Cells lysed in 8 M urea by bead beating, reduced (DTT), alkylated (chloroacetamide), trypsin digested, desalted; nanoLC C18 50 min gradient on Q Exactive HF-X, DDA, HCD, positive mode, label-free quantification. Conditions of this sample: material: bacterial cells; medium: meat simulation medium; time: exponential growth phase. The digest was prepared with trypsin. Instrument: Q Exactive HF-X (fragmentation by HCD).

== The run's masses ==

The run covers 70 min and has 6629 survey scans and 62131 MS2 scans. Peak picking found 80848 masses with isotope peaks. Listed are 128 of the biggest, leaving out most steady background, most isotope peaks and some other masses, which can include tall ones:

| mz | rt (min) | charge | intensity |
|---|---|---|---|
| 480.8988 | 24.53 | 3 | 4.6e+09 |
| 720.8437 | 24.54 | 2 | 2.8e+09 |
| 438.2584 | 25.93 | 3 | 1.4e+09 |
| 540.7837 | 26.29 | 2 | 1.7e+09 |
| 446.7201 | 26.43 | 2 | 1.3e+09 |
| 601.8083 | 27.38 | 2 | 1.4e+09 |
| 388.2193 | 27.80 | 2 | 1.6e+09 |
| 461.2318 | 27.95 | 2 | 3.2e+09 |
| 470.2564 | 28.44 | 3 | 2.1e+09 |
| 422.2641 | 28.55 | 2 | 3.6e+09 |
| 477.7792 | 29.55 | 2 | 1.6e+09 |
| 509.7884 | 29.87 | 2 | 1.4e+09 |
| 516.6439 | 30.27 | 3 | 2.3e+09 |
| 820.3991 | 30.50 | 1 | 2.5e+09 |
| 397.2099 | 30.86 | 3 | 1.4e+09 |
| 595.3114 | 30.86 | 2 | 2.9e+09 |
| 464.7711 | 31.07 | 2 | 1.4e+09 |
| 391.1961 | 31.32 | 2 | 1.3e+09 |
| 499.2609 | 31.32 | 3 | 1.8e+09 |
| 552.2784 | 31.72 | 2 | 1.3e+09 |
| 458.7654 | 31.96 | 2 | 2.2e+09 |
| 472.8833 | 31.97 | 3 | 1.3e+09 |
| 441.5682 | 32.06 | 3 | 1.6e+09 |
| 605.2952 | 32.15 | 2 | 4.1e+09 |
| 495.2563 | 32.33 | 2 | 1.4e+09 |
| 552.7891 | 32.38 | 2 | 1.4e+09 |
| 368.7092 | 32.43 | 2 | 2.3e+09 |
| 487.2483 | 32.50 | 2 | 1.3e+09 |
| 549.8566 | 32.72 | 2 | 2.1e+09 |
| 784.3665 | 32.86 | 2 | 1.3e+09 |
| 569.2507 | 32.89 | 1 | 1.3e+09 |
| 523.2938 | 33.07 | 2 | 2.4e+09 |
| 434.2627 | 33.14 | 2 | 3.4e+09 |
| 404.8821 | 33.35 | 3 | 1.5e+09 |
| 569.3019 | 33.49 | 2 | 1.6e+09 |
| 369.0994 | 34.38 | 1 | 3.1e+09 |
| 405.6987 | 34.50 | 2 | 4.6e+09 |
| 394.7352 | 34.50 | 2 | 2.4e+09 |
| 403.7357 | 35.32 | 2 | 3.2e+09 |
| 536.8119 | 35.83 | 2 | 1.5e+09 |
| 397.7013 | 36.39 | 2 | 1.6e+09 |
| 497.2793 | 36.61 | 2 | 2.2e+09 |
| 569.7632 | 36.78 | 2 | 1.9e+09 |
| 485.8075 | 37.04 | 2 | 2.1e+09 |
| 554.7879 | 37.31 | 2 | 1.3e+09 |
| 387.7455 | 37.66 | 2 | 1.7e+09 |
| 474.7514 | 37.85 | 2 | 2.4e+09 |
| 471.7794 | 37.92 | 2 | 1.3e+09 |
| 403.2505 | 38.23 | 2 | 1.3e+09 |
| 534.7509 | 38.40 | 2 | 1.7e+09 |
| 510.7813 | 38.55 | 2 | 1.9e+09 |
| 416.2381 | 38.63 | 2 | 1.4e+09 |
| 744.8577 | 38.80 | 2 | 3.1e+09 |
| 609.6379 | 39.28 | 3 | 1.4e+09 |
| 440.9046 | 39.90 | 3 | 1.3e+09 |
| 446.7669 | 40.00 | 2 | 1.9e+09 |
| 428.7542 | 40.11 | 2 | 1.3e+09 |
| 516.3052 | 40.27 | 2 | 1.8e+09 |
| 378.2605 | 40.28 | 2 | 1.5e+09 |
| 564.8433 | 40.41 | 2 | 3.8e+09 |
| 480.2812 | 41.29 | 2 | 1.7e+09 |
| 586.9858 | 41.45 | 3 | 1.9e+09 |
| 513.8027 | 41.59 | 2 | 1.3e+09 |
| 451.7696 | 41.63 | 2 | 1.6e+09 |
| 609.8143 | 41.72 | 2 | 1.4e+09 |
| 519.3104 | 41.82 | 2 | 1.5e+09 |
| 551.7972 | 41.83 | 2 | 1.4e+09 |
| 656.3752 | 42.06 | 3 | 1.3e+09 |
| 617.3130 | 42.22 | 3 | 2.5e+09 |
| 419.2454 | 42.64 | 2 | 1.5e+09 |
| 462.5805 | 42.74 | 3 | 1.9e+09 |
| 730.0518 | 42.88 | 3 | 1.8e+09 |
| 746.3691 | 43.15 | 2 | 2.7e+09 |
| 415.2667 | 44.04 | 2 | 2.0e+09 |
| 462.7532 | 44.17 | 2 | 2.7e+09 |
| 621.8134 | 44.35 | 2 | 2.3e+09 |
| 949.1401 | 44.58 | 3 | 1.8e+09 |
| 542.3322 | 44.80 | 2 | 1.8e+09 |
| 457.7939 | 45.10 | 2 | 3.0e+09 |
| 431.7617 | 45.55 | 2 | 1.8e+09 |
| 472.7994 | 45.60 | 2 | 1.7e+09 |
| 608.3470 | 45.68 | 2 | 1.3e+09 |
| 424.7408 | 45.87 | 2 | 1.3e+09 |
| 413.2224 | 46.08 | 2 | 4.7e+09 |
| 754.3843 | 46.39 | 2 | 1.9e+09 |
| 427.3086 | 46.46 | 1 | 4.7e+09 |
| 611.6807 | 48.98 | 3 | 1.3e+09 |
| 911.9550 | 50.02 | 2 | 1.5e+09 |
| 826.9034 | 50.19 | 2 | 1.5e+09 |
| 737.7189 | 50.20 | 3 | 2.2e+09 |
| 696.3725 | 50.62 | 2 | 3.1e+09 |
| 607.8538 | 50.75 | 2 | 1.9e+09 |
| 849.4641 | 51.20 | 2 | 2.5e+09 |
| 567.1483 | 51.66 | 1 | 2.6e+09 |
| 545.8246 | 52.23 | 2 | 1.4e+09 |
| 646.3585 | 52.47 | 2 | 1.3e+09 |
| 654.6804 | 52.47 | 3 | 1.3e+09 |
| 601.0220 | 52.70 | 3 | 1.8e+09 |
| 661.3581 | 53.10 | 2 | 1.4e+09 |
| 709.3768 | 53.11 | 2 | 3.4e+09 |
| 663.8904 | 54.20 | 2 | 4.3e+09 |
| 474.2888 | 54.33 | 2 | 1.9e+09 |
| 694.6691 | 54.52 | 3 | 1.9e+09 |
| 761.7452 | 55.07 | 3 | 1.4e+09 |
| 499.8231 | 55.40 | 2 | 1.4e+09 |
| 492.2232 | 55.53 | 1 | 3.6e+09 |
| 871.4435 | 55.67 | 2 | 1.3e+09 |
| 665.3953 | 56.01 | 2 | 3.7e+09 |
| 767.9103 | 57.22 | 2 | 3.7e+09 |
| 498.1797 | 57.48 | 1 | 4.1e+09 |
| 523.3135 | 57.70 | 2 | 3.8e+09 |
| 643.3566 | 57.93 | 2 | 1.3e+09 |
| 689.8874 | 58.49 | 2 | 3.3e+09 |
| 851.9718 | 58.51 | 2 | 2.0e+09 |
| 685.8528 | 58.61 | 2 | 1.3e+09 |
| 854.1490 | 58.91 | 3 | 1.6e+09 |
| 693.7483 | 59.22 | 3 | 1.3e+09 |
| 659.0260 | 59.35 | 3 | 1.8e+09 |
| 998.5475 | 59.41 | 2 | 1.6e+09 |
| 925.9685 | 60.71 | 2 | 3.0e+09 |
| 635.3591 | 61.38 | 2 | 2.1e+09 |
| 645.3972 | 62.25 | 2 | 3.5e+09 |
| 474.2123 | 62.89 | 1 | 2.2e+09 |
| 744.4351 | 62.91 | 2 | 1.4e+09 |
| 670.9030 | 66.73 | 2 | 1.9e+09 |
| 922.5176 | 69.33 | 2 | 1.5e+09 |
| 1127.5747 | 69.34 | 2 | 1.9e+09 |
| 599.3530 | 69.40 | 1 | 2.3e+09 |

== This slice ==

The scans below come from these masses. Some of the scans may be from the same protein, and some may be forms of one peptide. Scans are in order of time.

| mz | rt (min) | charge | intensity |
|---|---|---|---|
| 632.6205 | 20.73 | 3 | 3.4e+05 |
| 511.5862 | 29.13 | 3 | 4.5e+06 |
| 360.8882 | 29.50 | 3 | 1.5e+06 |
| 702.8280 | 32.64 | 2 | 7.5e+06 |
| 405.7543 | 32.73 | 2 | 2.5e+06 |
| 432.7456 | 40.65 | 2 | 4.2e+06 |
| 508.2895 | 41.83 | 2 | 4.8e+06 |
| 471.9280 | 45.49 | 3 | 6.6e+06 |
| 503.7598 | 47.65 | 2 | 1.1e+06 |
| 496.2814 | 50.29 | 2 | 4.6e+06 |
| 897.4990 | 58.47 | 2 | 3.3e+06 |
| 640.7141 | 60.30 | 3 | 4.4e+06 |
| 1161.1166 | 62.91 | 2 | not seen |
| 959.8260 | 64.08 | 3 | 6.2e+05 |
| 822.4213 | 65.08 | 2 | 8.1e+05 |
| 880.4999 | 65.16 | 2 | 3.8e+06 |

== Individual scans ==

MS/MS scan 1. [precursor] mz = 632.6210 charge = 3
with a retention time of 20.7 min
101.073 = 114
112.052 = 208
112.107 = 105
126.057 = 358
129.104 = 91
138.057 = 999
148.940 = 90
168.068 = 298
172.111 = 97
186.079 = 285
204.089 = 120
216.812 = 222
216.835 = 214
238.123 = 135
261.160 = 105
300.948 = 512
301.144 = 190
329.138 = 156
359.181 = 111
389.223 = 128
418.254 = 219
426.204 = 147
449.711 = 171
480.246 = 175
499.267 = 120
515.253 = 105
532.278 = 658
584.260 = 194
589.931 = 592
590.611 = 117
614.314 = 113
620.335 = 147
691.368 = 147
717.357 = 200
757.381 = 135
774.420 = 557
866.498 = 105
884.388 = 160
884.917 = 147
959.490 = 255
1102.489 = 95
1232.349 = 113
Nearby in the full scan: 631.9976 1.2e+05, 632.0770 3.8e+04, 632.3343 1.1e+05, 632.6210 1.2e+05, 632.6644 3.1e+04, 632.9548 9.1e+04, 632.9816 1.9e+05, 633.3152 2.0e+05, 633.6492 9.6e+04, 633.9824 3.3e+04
Assigned peaks: no assignments
Peptide: no reliable match

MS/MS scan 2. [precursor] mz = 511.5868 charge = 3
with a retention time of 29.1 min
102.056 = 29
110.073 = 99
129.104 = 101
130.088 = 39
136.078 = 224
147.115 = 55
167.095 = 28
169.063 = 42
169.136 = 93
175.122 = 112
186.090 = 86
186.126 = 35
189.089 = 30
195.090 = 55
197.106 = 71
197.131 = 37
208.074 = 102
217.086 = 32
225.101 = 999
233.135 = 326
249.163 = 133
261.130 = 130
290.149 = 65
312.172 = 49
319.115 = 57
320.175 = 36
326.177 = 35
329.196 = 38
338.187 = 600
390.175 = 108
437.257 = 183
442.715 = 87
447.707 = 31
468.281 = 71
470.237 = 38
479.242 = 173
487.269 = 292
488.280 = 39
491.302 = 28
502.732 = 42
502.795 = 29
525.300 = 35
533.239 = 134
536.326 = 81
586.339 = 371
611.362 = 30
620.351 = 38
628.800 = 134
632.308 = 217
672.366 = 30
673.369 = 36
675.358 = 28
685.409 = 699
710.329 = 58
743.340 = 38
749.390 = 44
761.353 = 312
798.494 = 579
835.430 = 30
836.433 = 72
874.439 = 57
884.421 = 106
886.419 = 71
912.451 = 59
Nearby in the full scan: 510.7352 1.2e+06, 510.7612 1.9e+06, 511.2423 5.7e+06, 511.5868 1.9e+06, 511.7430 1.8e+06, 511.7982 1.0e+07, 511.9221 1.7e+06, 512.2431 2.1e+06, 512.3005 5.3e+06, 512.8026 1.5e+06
Assigned peaks: 147.115: y1 +K | 491.302: y4 +STR | 620.351: y5 +E | 749.390: y6 +E | 912.451: y7 +Y | 628.800: y10^2+ +SEQ | 710.329: y11^2+ +Y | 129.104: y1-18 | 130.088: y1-17 | 249.163: a2 | 102.056: imm(E) | 136.078: imm(Y)
Peptide: LYSEQYEESTRK
Confidence in the match: strong, 90%
Source protein: Cell wall-active antibiotics response protein LiaF (liaF, A0AAW9JUN5)
Looks chimeric with: SHIVVGTPGR [z=2] - 175.122: y1 | 225.101: b2 | 329.196: y3 | 338.187: b3 | 437.257: b4 | 487.269: y5 | 536.326: b5 | 586.339: y6 | 685.409: y7 | 798.494: y8

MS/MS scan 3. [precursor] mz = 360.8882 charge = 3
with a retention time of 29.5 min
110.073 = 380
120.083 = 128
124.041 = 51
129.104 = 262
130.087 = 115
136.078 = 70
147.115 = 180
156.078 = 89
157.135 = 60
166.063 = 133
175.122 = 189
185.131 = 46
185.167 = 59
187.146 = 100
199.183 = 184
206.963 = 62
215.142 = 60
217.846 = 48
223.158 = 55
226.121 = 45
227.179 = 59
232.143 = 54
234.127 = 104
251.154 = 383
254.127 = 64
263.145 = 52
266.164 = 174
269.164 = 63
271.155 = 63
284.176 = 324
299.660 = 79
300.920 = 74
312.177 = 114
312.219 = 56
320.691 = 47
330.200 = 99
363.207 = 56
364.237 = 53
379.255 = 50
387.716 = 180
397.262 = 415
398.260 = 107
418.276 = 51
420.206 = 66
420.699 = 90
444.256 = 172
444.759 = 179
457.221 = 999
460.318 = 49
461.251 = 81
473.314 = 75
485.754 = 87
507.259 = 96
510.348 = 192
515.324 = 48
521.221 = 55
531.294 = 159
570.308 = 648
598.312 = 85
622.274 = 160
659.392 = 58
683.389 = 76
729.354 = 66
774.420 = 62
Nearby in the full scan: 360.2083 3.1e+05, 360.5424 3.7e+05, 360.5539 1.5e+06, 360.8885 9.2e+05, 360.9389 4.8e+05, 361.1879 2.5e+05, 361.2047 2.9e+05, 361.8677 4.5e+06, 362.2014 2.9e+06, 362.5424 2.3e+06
Assigned peaks: 147.115: y1 +K | 284.176: y2 +H | 397.262: y3 +I | 510.348: y4 +I | 312.219: y5^2+ +L | 271.155: b2 +NR | 457.221: b4 +AD | 570.308: b5 +L | 683.389: b6 +I | 129.104: y1-18 | 130.087: y1-17 | 266.164: y2-18 | 254.127: b2-17 | 199.183: internal LI-28 | 223.158: internal IH-28 | 227.179: internal LI | 251.154: internal IH | 364.237: internal IIH | 110.073: imm(H)
Peptide: NRADLIIHK isolated at M+1
Confidence in the match: very strong, 99%
Source protein: Pantothenate kinase (coaA, A0AAW9JZQ3)

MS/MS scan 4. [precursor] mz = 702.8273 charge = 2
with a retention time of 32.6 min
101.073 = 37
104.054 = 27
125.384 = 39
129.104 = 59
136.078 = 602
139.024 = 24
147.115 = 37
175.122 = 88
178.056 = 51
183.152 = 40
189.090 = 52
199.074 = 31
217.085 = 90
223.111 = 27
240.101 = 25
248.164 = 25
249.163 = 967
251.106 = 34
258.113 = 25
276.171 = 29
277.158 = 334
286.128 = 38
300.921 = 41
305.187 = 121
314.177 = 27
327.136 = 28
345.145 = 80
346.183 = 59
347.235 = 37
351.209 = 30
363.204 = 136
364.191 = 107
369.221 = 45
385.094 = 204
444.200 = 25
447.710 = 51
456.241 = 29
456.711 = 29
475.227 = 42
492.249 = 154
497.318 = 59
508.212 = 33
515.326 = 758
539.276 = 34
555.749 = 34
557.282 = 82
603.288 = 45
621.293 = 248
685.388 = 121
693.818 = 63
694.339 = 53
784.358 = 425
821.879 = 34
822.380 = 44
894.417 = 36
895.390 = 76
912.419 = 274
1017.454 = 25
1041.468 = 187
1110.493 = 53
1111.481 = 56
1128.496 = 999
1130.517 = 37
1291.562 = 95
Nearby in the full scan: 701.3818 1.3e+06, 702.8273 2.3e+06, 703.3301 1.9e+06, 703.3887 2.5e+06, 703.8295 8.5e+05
Assigned peaks: 175.122: y1 +R | 276.171: y2 +T | 363.204: y3 +S | 492.249: y4 +E | 912.419: y7 +QYE | 456.711: y7^2+ | 1041.468: y8 +E | 1128.496: y9 +S | 1291.562: y10 +Y | 277.158: b2 +LY | 364.191: b3 +S | 621.293: b5 +EQ | 784.358: b6 +Y | 447.710: y7-18^2+ | 1110.493: y9-18 | 555.749: y9-18^2+ | 346.183: b3-18 | 475.227: b4-18 | 603.288: b5-18 | 895.390: b7-18 | 1111.481: b9-18 | 249.163: a2 | 693.818: prec-18^2+ | 189.090: internal ST | 199.074: internal SE-18 | 217.085: internal SE | 223.111: internal YS-28 | 240.101: internal EQ-18 | 251.106: internal YS | 258.113: internal EQ | 327.136: internal SEQ-18 | 345.145: internal SEQ | 508.212: internal YSEQ | 101.073: imm(Q) | 136.078: imm(Y)
Peptide: LYSEQYEESTR
Confidence in the match: very strong, 99%
Source protein: Cell wall-active antibiotics response protein LiaF (liaF, A0AAW9JUN5)

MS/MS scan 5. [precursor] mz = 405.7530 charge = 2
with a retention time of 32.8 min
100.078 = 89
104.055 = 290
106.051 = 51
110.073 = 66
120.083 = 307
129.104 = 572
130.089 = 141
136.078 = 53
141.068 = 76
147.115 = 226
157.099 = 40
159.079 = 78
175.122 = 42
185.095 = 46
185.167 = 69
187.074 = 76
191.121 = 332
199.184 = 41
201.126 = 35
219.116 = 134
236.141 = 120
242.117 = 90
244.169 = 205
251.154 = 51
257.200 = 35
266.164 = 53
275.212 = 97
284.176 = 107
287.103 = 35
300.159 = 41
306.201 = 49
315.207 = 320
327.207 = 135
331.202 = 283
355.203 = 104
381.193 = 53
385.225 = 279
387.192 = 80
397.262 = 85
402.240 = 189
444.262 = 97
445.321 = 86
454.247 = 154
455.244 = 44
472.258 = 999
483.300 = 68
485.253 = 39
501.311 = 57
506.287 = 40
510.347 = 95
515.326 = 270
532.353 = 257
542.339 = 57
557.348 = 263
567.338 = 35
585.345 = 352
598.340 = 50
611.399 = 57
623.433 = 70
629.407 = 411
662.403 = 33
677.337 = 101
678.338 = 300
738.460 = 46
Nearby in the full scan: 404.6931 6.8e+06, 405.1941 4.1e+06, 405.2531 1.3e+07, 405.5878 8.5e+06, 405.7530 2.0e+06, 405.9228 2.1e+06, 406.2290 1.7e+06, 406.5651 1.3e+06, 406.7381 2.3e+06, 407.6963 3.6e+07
Assigned peaks: 147.115: y1 +K | 284.176: y2 +H | 397.262: y3 +I | 510.347: y4 +I | 623.433: y5 +L | 738.460: y6 +D | 187.074: b2 +AD | 300.159: b3 +L | 129.104: y1-18 | 130.089: y1-17 | 266.164: y2-18 | 159.079: a2 | 110.073: imm(H)
Peptide: ADLIIHK isolated at M+1
Confidence in the match: strong, 90%
Source protein: Pantothenate kinase (coaA, A0AAW9JZQ3)

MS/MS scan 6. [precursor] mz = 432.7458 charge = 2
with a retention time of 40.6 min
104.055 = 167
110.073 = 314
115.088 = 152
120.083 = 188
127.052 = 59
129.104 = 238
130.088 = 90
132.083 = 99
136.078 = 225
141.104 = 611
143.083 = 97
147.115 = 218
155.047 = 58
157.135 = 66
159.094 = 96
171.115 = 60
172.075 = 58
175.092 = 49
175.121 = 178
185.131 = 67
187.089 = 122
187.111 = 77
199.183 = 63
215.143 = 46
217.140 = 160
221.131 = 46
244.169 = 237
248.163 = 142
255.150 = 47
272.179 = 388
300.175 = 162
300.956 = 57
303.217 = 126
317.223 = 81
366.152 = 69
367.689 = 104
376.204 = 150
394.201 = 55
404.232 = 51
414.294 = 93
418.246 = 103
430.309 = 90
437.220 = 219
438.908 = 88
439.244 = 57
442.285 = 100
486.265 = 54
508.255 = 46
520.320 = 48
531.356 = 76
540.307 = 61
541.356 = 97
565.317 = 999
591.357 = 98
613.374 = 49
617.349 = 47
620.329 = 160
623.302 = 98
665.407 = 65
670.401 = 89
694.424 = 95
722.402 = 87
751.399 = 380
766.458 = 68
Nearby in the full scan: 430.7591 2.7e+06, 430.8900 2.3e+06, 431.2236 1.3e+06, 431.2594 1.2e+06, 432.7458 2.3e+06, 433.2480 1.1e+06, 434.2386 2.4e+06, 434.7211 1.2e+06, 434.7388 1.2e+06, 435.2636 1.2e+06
Assigned peaks: 147.115: y1 +K | 244.169: y2 +P | 520.320: y4 +YL | 591.357: y5 +A | 722.402: y6 +M | 143.083: b2 +AA | 129.104: y1-18 | 130.088: y1-17 | 115.088: a2 | 104.055: imm(M) | 136.078: imm(Y)
Peptide: AAMAYLPK
Confidence in the match: moderate, 75%
Next best: other - very weak, 25%
Source protein: ABC transporter substrate-binding protein (RAK27_03820, A0AAW9JQC4), if the peptide is right

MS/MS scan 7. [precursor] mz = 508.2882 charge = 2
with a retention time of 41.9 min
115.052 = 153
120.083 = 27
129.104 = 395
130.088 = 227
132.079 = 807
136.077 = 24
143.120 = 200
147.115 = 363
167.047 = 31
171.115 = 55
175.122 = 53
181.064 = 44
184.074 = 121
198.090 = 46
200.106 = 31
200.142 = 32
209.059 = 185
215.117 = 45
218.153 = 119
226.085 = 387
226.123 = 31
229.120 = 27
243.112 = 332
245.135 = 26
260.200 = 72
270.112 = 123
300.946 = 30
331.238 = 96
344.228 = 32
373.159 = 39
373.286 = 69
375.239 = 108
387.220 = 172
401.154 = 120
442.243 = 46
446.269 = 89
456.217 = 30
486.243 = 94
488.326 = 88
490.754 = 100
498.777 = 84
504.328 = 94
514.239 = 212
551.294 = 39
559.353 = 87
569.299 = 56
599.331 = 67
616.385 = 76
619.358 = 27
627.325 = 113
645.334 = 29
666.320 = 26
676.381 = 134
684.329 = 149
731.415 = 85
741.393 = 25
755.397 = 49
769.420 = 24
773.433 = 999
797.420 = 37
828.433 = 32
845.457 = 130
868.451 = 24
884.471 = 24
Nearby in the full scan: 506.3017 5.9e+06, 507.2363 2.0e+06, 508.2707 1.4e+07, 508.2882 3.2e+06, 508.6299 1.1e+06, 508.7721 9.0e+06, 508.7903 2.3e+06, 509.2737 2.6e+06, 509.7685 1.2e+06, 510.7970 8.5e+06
Assigned peaks: 175.122: y1 +R | 375.239: y3 +SL | 488.326: y4 +I | 616.385: y5 +Q | 731.415: y6 +D | 845.457: y7 +N | 171.115: b2 +GL | 828.433: y7-17 | 143.120: a2
Peptide: GLNDQISLR
Confidence in the match: strong, 90%
Source protein: Pantothenate kinase (coaA, A0AAW9JZQ3)
Looks chimeric with: NQPGDMLLK [z=2] - 147.115: y1 | 243.112: b2 | 260.200: y2 | 373.286: y3 | 504.328: y4 | 619.358: y5 | 676.381: y6 | 773.433: y7

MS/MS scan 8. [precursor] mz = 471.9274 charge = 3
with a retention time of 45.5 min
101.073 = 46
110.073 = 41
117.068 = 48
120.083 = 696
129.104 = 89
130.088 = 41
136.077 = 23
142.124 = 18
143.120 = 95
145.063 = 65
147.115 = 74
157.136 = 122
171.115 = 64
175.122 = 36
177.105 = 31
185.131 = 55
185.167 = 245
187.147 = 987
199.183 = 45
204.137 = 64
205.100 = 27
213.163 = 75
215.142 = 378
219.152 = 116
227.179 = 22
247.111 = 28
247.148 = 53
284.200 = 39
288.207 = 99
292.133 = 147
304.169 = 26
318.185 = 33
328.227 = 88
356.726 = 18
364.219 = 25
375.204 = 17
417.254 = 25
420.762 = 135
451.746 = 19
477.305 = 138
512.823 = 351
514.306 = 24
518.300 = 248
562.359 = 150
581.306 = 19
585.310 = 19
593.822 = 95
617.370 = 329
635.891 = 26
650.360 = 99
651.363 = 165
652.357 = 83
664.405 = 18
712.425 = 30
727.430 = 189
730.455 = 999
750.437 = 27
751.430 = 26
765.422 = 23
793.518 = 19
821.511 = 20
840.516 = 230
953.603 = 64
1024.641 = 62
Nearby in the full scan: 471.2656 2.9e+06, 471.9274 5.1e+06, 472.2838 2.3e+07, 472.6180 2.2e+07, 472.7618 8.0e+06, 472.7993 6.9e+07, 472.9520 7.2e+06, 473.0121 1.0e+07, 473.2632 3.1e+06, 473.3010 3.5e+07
Assigned peaks: 147.115: y1 +K | 581.306: y5 | 765.422: y7 +IA | 451.746: y8^2+ +H | 593.822: y11^2+ +GLN | 650.360: y12^2+ +I | 129.104: y1-18 | 130.088: y1-17 | 585.310: y11-17^2+ | 110.073: imm(H) | 120.083: imm(F)
Peptide: GGIGLNHIAFGTEK
Confidence in the match: strong, 90%
Source protein: VOC family protein (RAK27_01875, A0AAW9JQ17)
Looks chimeric with: TILVTEIR [z=2] - 175.122: y1 | 215.142: b2 | 288.207: y2 | 328.227: b3 | 417.254: y3 | 518.300: y4 | 617.370: y5 | 730.455: y6

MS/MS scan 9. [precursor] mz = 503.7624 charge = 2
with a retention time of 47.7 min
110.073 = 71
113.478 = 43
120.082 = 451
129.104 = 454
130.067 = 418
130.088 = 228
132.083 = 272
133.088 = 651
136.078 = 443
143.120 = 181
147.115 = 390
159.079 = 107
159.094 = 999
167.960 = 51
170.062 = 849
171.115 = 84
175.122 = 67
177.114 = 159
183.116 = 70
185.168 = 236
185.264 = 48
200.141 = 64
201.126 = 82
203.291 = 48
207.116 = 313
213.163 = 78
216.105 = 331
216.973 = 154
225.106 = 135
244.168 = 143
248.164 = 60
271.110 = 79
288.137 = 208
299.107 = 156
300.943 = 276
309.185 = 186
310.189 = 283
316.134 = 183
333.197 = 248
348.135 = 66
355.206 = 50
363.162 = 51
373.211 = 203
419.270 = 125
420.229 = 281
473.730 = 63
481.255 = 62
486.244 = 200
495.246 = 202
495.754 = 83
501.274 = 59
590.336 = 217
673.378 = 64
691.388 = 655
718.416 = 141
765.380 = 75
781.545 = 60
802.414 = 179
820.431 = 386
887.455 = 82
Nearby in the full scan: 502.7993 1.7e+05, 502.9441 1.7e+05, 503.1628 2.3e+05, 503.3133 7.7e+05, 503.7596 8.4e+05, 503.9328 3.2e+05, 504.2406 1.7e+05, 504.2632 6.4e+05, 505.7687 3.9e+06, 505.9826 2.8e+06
Assigned peaks: 147.115: y1 +K | 333.197: y2 +W | 420.229: y3 +S | 590.336: y5 +GI | 691.388: y6 +T | 820.431: y7 +E | 316.134: b2 +WE | 129.104: y1-18 | 130.088: y1-17 | 673.378: y6-18 | 802.414: y7-18 | 288.137: a2 | 495.246: prec-17^2+ | 159.094: imm(W)
Peptide: WETGISWK
Confidence in the match: very strong, 99%
Source protein: VOC family protein (RAK27_01875, A0AAW9JQ17)

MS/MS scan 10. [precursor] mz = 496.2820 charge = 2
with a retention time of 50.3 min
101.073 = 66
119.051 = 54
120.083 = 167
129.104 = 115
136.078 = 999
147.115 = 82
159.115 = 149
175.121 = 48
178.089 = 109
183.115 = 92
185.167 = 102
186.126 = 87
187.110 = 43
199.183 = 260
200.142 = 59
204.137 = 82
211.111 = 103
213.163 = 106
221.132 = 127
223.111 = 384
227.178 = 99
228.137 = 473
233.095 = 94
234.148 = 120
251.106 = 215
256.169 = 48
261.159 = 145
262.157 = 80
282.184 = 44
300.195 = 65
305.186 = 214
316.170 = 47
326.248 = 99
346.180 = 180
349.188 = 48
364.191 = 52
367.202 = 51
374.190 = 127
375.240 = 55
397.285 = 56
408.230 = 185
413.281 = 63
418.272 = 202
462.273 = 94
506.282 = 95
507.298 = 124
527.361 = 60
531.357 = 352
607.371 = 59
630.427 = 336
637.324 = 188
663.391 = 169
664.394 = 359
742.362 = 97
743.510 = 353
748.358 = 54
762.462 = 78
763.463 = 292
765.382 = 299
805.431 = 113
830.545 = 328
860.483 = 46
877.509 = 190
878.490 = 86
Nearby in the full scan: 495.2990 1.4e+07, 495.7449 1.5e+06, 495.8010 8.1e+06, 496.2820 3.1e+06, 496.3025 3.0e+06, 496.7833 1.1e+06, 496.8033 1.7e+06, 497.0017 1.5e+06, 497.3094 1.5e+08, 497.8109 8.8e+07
Assigned peaks: 175.121: y1 +R | 262.157: y2 +S | 375.240: y3 +L | 506.282: y4 +M | 637.324: y5 +M | 765.382: y6 +Q | 227.178: b2 +LL | 748.358: y6-17 | 374.190: y6-18^2+ | 199.183: a2 | 101.073: imm(Q)
Peptide: LLQMMLSR
Confidence in the match: strong, 90%
Source protein: Pantothenate kinase (coaA, A0AAW9JZQ3)

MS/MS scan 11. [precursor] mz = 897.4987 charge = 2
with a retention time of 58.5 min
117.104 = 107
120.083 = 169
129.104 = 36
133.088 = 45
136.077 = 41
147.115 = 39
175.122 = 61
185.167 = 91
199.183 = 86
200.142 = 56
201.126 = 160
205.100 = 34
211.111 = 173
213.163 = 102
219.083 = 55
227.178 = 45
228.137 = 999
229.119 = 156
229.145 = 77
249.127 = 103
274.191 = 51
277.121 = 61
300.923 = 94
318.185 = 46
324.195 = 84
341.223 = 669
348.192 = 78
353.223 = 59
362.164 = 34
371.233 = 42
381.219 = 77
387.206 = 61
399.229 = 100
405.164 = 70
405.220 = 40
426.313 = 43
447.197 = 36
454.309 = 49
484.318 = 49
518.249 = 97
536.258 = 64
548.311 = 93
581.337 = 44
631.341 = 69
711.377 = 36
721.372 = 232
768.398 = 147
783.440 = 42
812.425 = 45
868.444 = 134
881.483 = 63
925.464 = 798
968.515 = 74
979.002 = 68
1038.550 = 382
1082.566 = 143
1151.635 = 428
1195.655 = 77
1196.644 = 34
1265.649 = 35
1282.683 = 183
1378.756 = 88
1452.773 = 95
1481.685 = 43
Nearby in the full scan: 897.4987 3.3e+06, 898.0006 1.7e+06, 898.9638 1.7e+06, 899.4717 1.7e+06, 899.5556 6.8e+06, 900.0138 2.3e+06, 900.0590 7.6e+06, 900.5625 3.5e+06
Assigned peaks: 147.115: y1 +K | 348.192: y3 +NS | 548.311: y5 +SL | 711.377: y6 +Y | 768.398: y7 +G | 881.483: y8 +L | 968.515: y9 +S | 1082.566: y10 +N | 1195.655: y11 +L | 1282.683: y12 +S | 1452.773: y14 +GL | 783.440: y15^2+ +I | 229.119: b2 +EV | 399.229: b4 +IG | 129.104: y1-18 | 1265.649: y12-17 | 211.111: b2-18 | 324.195: b3-18 | 381.219: b4-18 | 581.337: b6-18 | 201.126: a2 | 371.233: a4 | 136.077: imm(Y)
Peptide: EVIGLSLNSLGYSLNSK
Confidence in the match: very strong, 99%
Source protein: ABC transporter substrate-binding protein (RAK27_03820, A0AAW9JQC4)

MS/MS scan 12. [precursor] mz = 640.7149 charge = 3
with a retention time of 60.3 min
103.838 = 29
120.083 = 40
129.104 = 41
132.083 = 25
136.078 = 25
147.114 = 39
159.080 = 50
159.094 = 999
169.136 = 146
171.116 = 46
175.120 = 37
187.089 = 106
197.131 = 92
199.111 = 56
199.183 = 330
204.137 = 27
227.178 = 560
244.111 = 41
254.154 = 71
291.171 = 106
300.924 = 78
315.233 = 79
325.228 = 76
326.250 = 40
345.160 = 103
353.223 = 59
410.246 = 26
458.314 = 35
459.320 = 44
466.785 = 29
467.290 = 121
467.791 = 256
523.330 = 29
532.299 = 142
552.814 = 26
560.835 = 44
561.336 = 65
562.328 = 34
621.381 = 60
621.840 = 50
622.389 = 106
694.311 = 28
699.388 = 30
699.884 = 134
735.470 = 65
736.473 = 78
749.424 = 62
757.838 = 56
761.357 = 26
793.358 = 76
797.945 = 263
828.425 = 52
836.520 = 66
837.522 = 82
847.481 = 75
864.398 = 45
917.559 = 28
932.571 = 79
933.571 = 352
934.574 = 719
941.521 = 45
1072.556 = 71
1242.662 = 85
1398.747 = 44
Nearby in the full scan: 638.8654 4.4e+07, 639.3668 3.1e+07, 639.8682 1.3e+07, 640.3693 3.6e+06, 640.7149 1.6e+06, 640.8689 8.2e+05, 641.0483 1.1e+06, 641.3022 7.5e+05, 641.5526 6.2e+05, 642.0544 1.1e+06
Assigned peaks: 147.114: y1 +K | 204.137: y2 +G | 291.171: y3 +S | 562.328: y6 +SAI | 699.388: y7 +H | 828.425: y8 +E | 941.521: y9 +I | 1072.556: y10 +M | 1242.662: y12 +GI | 621.840: y12^2+ | 1398.747: y14 +GV | 699.884: y14^2+ | 749.424: y15^2+ +V | 797.945: y16^2+ +P | 532.299: y16^3+ | 847.481: y17^2+ +V | 227.178: b2 +IL | 326.250: b3 +V | 129.104: y1-18 | 199.183: a2 | 254.154: internal PVG | 353.223: internal VPVG | 410.246: internal PVGVG | 523.330: internal PVGVGI
Peptide: ILVPVGVGIMIEHSAISGK
Confidence in the match: very strong, 99%
Source protein: Cell wall-active antibiotics response protein LiaF (liaF, A0AAW9JUN5)

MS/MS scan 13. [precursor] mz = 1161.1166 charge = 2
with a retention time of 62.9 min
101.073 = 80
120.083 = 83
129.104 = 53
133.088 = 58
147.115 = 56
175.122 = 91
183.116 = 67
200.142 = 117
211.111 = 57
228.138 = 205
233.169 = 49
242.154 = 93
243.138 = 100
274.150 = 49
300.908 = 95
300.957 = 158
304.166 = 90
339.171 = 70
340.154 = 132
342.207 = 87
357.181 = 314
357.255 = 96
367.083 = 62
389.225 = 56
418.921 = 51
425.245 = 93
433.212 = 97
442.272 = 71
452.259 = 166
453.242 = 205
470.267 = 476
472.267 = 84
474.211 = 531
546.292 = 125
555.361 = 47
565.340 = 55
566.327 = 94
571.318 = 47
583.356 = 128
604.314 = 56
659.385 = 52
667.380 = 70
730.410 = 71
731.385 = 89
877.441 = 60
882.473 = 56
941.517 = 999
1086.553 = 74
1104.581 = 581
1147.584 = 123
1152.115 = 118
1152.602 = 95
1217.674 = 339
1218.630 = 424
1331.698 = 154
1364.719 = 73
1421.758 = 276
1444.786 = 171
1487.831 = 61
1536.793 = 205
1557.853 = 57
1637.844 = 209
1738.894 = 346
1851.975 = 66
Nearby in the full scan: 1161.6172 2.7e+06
Assigned peaks: 175.122: y1 +R | 304.166: y2 +E | 433.212: y3 +E | 546.292: y4 +L | 659.385: y5 +I | 730.410: y6 +A | 941.517: y8 +PN | 1104.581: y9 +Y | 1217.674: y10 +L | 1364.719: y11 +F | 1421.758: y12 +G | 1536.793: y13 +D | 1637.844: y14 +T | 1738.894: y15 +T | 1851.975: y16 +I | 228.138: b2 +QV | 357.181: b3 +E | 470.267: b4 +L | 583.356: b5 +I | 211.111: b2-17 | 339.171: b3-18 | 340.154: b3-17 | 452.259: b4-18 | 453.242: b4-17 | 565.340: b5-18 | 566.327: b5-17 | 667.380: b6-17 | 882.473: b8-18 | 1086.553: b10-18 | 101.073: a1 | 200.142: a2 | 442.272: a4 | 555.361: a5 | 1152.115: prec-18^2+ | 1152.602: prec-17^2+ | 243.138: internal EL | 342.207: internal VEL | 120.083: imm(F)
Peptide: QVELITTDGFLYPNAILEER
Confidence in the match: very strong, 99%
Source protein: Pantothenate kinase (coaA, A0AAW9JZQ3)

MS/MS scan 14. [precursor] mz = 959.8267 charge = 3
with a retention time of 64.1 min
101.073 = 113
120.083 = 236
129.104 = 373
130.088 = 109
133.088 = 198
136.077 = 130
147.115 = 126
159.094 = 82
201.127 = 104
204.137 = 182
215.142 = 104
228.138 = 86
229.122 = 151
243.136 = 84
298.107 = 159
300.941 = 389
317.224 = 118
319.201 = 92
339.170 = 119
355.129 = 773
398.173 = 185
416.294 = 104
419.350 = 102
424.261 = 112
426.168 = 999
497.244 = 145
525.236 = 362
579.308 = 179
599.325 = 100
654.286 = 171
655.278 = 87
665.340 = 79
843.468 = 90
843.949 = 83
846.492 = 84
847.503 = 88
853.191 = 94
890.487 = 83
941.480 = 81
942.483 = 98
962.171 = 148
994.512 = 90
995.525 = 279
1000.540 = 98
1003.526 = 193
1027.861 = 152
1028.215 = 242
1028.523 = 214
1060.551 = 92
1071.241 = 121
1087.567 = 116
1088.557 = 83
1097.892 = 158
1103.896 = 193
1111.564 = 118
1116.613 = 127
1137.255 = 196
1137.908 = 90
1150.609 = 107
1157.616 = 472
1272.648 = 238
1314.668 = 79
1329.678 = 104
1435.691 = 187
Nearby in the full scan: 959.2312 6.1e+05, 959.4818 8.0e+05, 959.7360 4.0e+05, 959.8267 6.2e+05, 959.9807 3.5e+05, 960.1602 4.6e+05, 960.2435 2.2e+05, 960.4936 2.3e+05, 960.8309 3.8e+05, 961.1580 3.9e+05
Assigned peaks: 147.115: y1 +K | 599.325: y5 | 1060.551: y9 | 1157.616: y10 +P | 579.308: y10^2+ | 1272.648: y11 +D | 1435.691: y12 +Y | 1329.678: b12 | 665.340: b12^2+ | 129.104: y1-18 | 130.088: y1-17 | 1000.540: y17-18^2+ | 941.480: b9-18 | 101.073: imm(Q) | 120.083: imm(F) | 136.077: imm(Y)
Peptide: LKEETGDSVIEQLYDPSFQVASFFK
Confidence in the match: strong, 90%
Source protein: MurR/RpiR family transcriptional regulator (RAK27_14980, A0AAW9JT18)

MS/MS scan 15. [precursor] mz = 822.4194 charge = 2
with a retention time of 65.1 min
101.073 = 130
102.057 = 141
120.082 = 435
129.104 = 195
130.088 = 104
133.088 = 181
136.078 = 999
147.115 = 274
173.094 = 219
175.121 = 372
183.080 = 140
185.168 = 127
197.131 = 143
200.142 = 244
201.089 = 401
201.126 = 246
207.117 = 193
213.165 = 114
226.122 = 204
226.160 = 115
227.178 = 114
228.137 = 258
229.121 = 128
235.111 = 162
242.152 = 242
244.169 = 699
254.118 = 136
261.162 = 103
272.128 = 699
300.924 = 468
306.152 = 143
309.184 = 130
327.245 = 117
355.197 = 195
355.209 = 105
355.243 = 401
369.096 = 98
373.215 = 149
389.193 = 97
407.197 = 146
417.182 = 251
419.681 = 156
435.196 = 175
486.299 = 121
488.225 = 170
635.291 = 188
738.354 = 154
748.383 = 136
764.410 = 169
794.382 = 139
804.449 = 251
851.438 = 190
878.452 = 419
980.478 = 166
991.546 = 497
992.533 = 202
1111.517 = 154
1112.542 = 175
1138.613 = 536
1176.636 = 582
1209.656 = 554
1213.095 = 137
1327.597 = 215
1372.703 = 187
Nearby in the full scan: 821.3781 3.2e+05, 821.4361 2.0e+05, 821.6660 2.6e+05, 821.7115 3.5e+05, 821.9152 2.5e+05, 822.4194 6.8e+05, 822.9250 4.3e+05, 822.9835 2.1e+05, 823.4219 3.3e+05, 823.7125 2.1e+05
Assigned peaks: 147.115: y1 +K | 244.169: y2 +P | 373.215: y3 +E | 486.299: y4 +L | 764.410: y6 +FM | 878.452: y7 +N | 991.546: y8 +I | 1138.613: y9 +F | 1209.656: y10 +A | 1372.703: y11 +Y | 201.089: b2 +EA | 272.128: b3 +A | 435.196: b4 +Y | 129.104: y1-18 | 130.088: y1-17 | 226.160: y2-18 | 355.197: y3-18 | 183.080: b2-18 | 254.118: b3-18 | 417.182: b4-18 | 488.225: b5-18 | 635.291: b6-18 | 748.383: b7-18 | 102.057: a1 | 173.094: a2 | 407.197: a4 | 200.142: internal IN-28 | 207.117: internal AY-28 | 228.137: internal IN | 235.111: internal AY | 261.162: internal FI | 306.152: internal AAY | 120.082: imm(F) | 136.078: imm(Y)
Peptide: EAAYAFINFMLEPK
Confidence in the match: very strong, 99%
Source protein: ABC transporter substrate-binding protein (RAK27_03820, A0AAW9JQC4)

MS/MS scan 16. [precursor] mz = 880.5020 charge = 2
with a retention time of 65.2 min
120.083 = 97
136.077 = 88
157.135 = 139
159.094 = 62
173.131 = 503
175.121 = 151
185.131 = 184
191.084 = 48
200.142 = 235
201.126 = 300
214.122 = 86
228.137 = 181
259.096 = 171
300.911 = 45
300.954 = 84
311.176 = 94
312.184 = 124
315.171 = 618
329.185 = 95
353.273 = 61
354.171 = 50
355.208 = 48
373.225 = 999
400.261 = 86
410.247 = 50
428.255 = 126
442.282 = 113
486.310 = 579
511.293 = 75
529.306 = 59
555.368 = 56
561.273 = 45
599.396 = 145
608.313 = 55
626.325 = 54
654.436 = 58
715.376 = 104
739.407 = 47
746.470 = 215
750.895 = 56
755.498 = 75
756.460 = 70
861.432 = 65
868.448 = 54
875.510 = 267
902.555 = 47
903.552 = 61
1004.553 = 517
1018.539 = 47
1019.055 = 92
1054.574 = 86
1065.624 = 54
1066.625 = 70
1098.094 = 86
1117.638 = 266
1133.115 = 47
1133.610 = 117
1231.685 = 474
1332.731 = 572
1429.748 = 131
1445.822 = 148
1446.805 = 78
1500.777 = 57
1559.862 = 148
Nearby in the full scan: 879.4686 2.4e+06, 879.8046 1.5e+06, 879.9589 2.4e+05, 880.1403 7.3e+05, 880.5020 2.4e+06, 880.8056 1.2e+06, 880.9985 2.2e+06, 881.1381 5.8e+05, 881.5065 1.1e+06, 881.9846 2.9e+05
Assigned peaks: 175.121: y1 +R | 373.225: y3 +PT | 486.310: y4 +L | 599.396: y5 +I | 746.470: y6 +F | 875.510: y7 +E | 1004.553: y8 +E | 1117.638: y9 +L | 1231.685: y10 +N | 1332.731: y11 +T | 1445.822: y12 +L | 1559.862: y13 +N | 201.126: b2 +TV | 315.171: b3 +N | 428.255: b4 +L | 529.306: b5 +T | 410.247: b4-18 | 511.293: b5-18 | 626.325: b6-17 | 739.407: b7-17 | 868.448: b8-17 | 173.131: a2 | 400.261: a4 | 200.142: internal NL-28 | 214.122: internal VN | 228.137: internal NL | 259.096: internal EE | 311.176: internal NLT-18 | 329.185: internal NLT | 120.083: imm(F)
Peptide: TVNLTNLEEFILPTR
Confidence in the match: strong, 90%
Source protein: Pantothenate kinase (coaA, A0AAW9JZQ3)

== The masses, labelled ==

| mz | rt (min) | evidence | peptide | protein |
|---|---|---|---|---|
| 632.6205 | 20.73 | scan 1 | unassigned | - |
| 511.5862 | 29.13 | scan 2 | LYSEQYEESTRK | liaF |
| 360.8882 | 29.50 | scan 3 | NRADLIIHK isolated at M+1 | coaA |
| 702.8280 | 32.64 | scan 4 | LYSEQYEESTR | liaF |
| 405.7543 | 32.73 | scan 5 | ADLIIHK isolated at M+1 | coaA |
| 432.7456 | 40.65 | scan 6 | AAMAYLPK (uncertain) | ABC transporter substrate-binding protein (A0AAW9JQC4), if the peptide is right |
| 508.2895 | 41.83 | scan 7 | GLNDQISLR | coaA |
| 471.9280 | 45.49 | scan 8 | GGIGLNHIAFGTEK | VOC family protein (A0AAW9JQ17) |
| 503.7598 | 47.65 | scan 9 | WETGISWK | VOC family protein (A0AAW9JQ17) |
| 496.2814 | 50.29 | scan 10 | LLQMMLSR | coaA |
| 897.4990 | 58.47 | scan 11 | EVIGLSLNSLGYSLNSK | ABC transporter substrate-binding protein (A0AAW9JQC4) |
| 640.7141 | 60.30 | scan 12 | ILVPVGVGIMIEHSAISGK | liaF |
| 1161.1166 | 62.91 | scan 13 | QVELITTDGFLYPNAILEER | coaA |
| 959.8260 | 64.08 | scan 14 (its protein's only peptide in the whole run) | LKEETGDSVIEQLYDPSFQVASFFK | MurR/RpiR family transcriptional regulator (A0AAW9JT18) (rests on one peptide) |
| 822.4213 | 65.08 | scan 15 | EAAYAFINFMLEPK | ABC transporter substrate-binding protein (A0AAW9JQC4) |
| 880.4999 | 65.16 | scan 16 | TVNLTNLEEFILPTR | coaA |

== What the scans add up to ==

- Scans 2, 4 and 12: 3 peptides of Cell wall-active antibiotics response protein LiaF (liaF, A0AAW9JUN5). These scans cover residues 184-202 and 219-230 of its 247 residues.
- Scans 3, 5, 7, 10, 13 and 16: 6 peptides of Pantothenate kinase (coaA, A0AAW9JZQ3). These scans cover residues 36-44, 102-109, 115-134 and 270-293 of its 307 residues.
- Scans 8 and 9: 2 peptides of VOC family protein (RAK27_01875, A0AAW9JQ17). These scans cover residues 34-41 and 64-77 of its 128 residues.
- Scans 11 and 15: 2 peptides of ABC transporter substrate-binding protein (RAK27_03820, A0AAW9JQC4). These scans cover residues 178-194 and 276-289 of its 357 residues. Scan 6 may belong here too.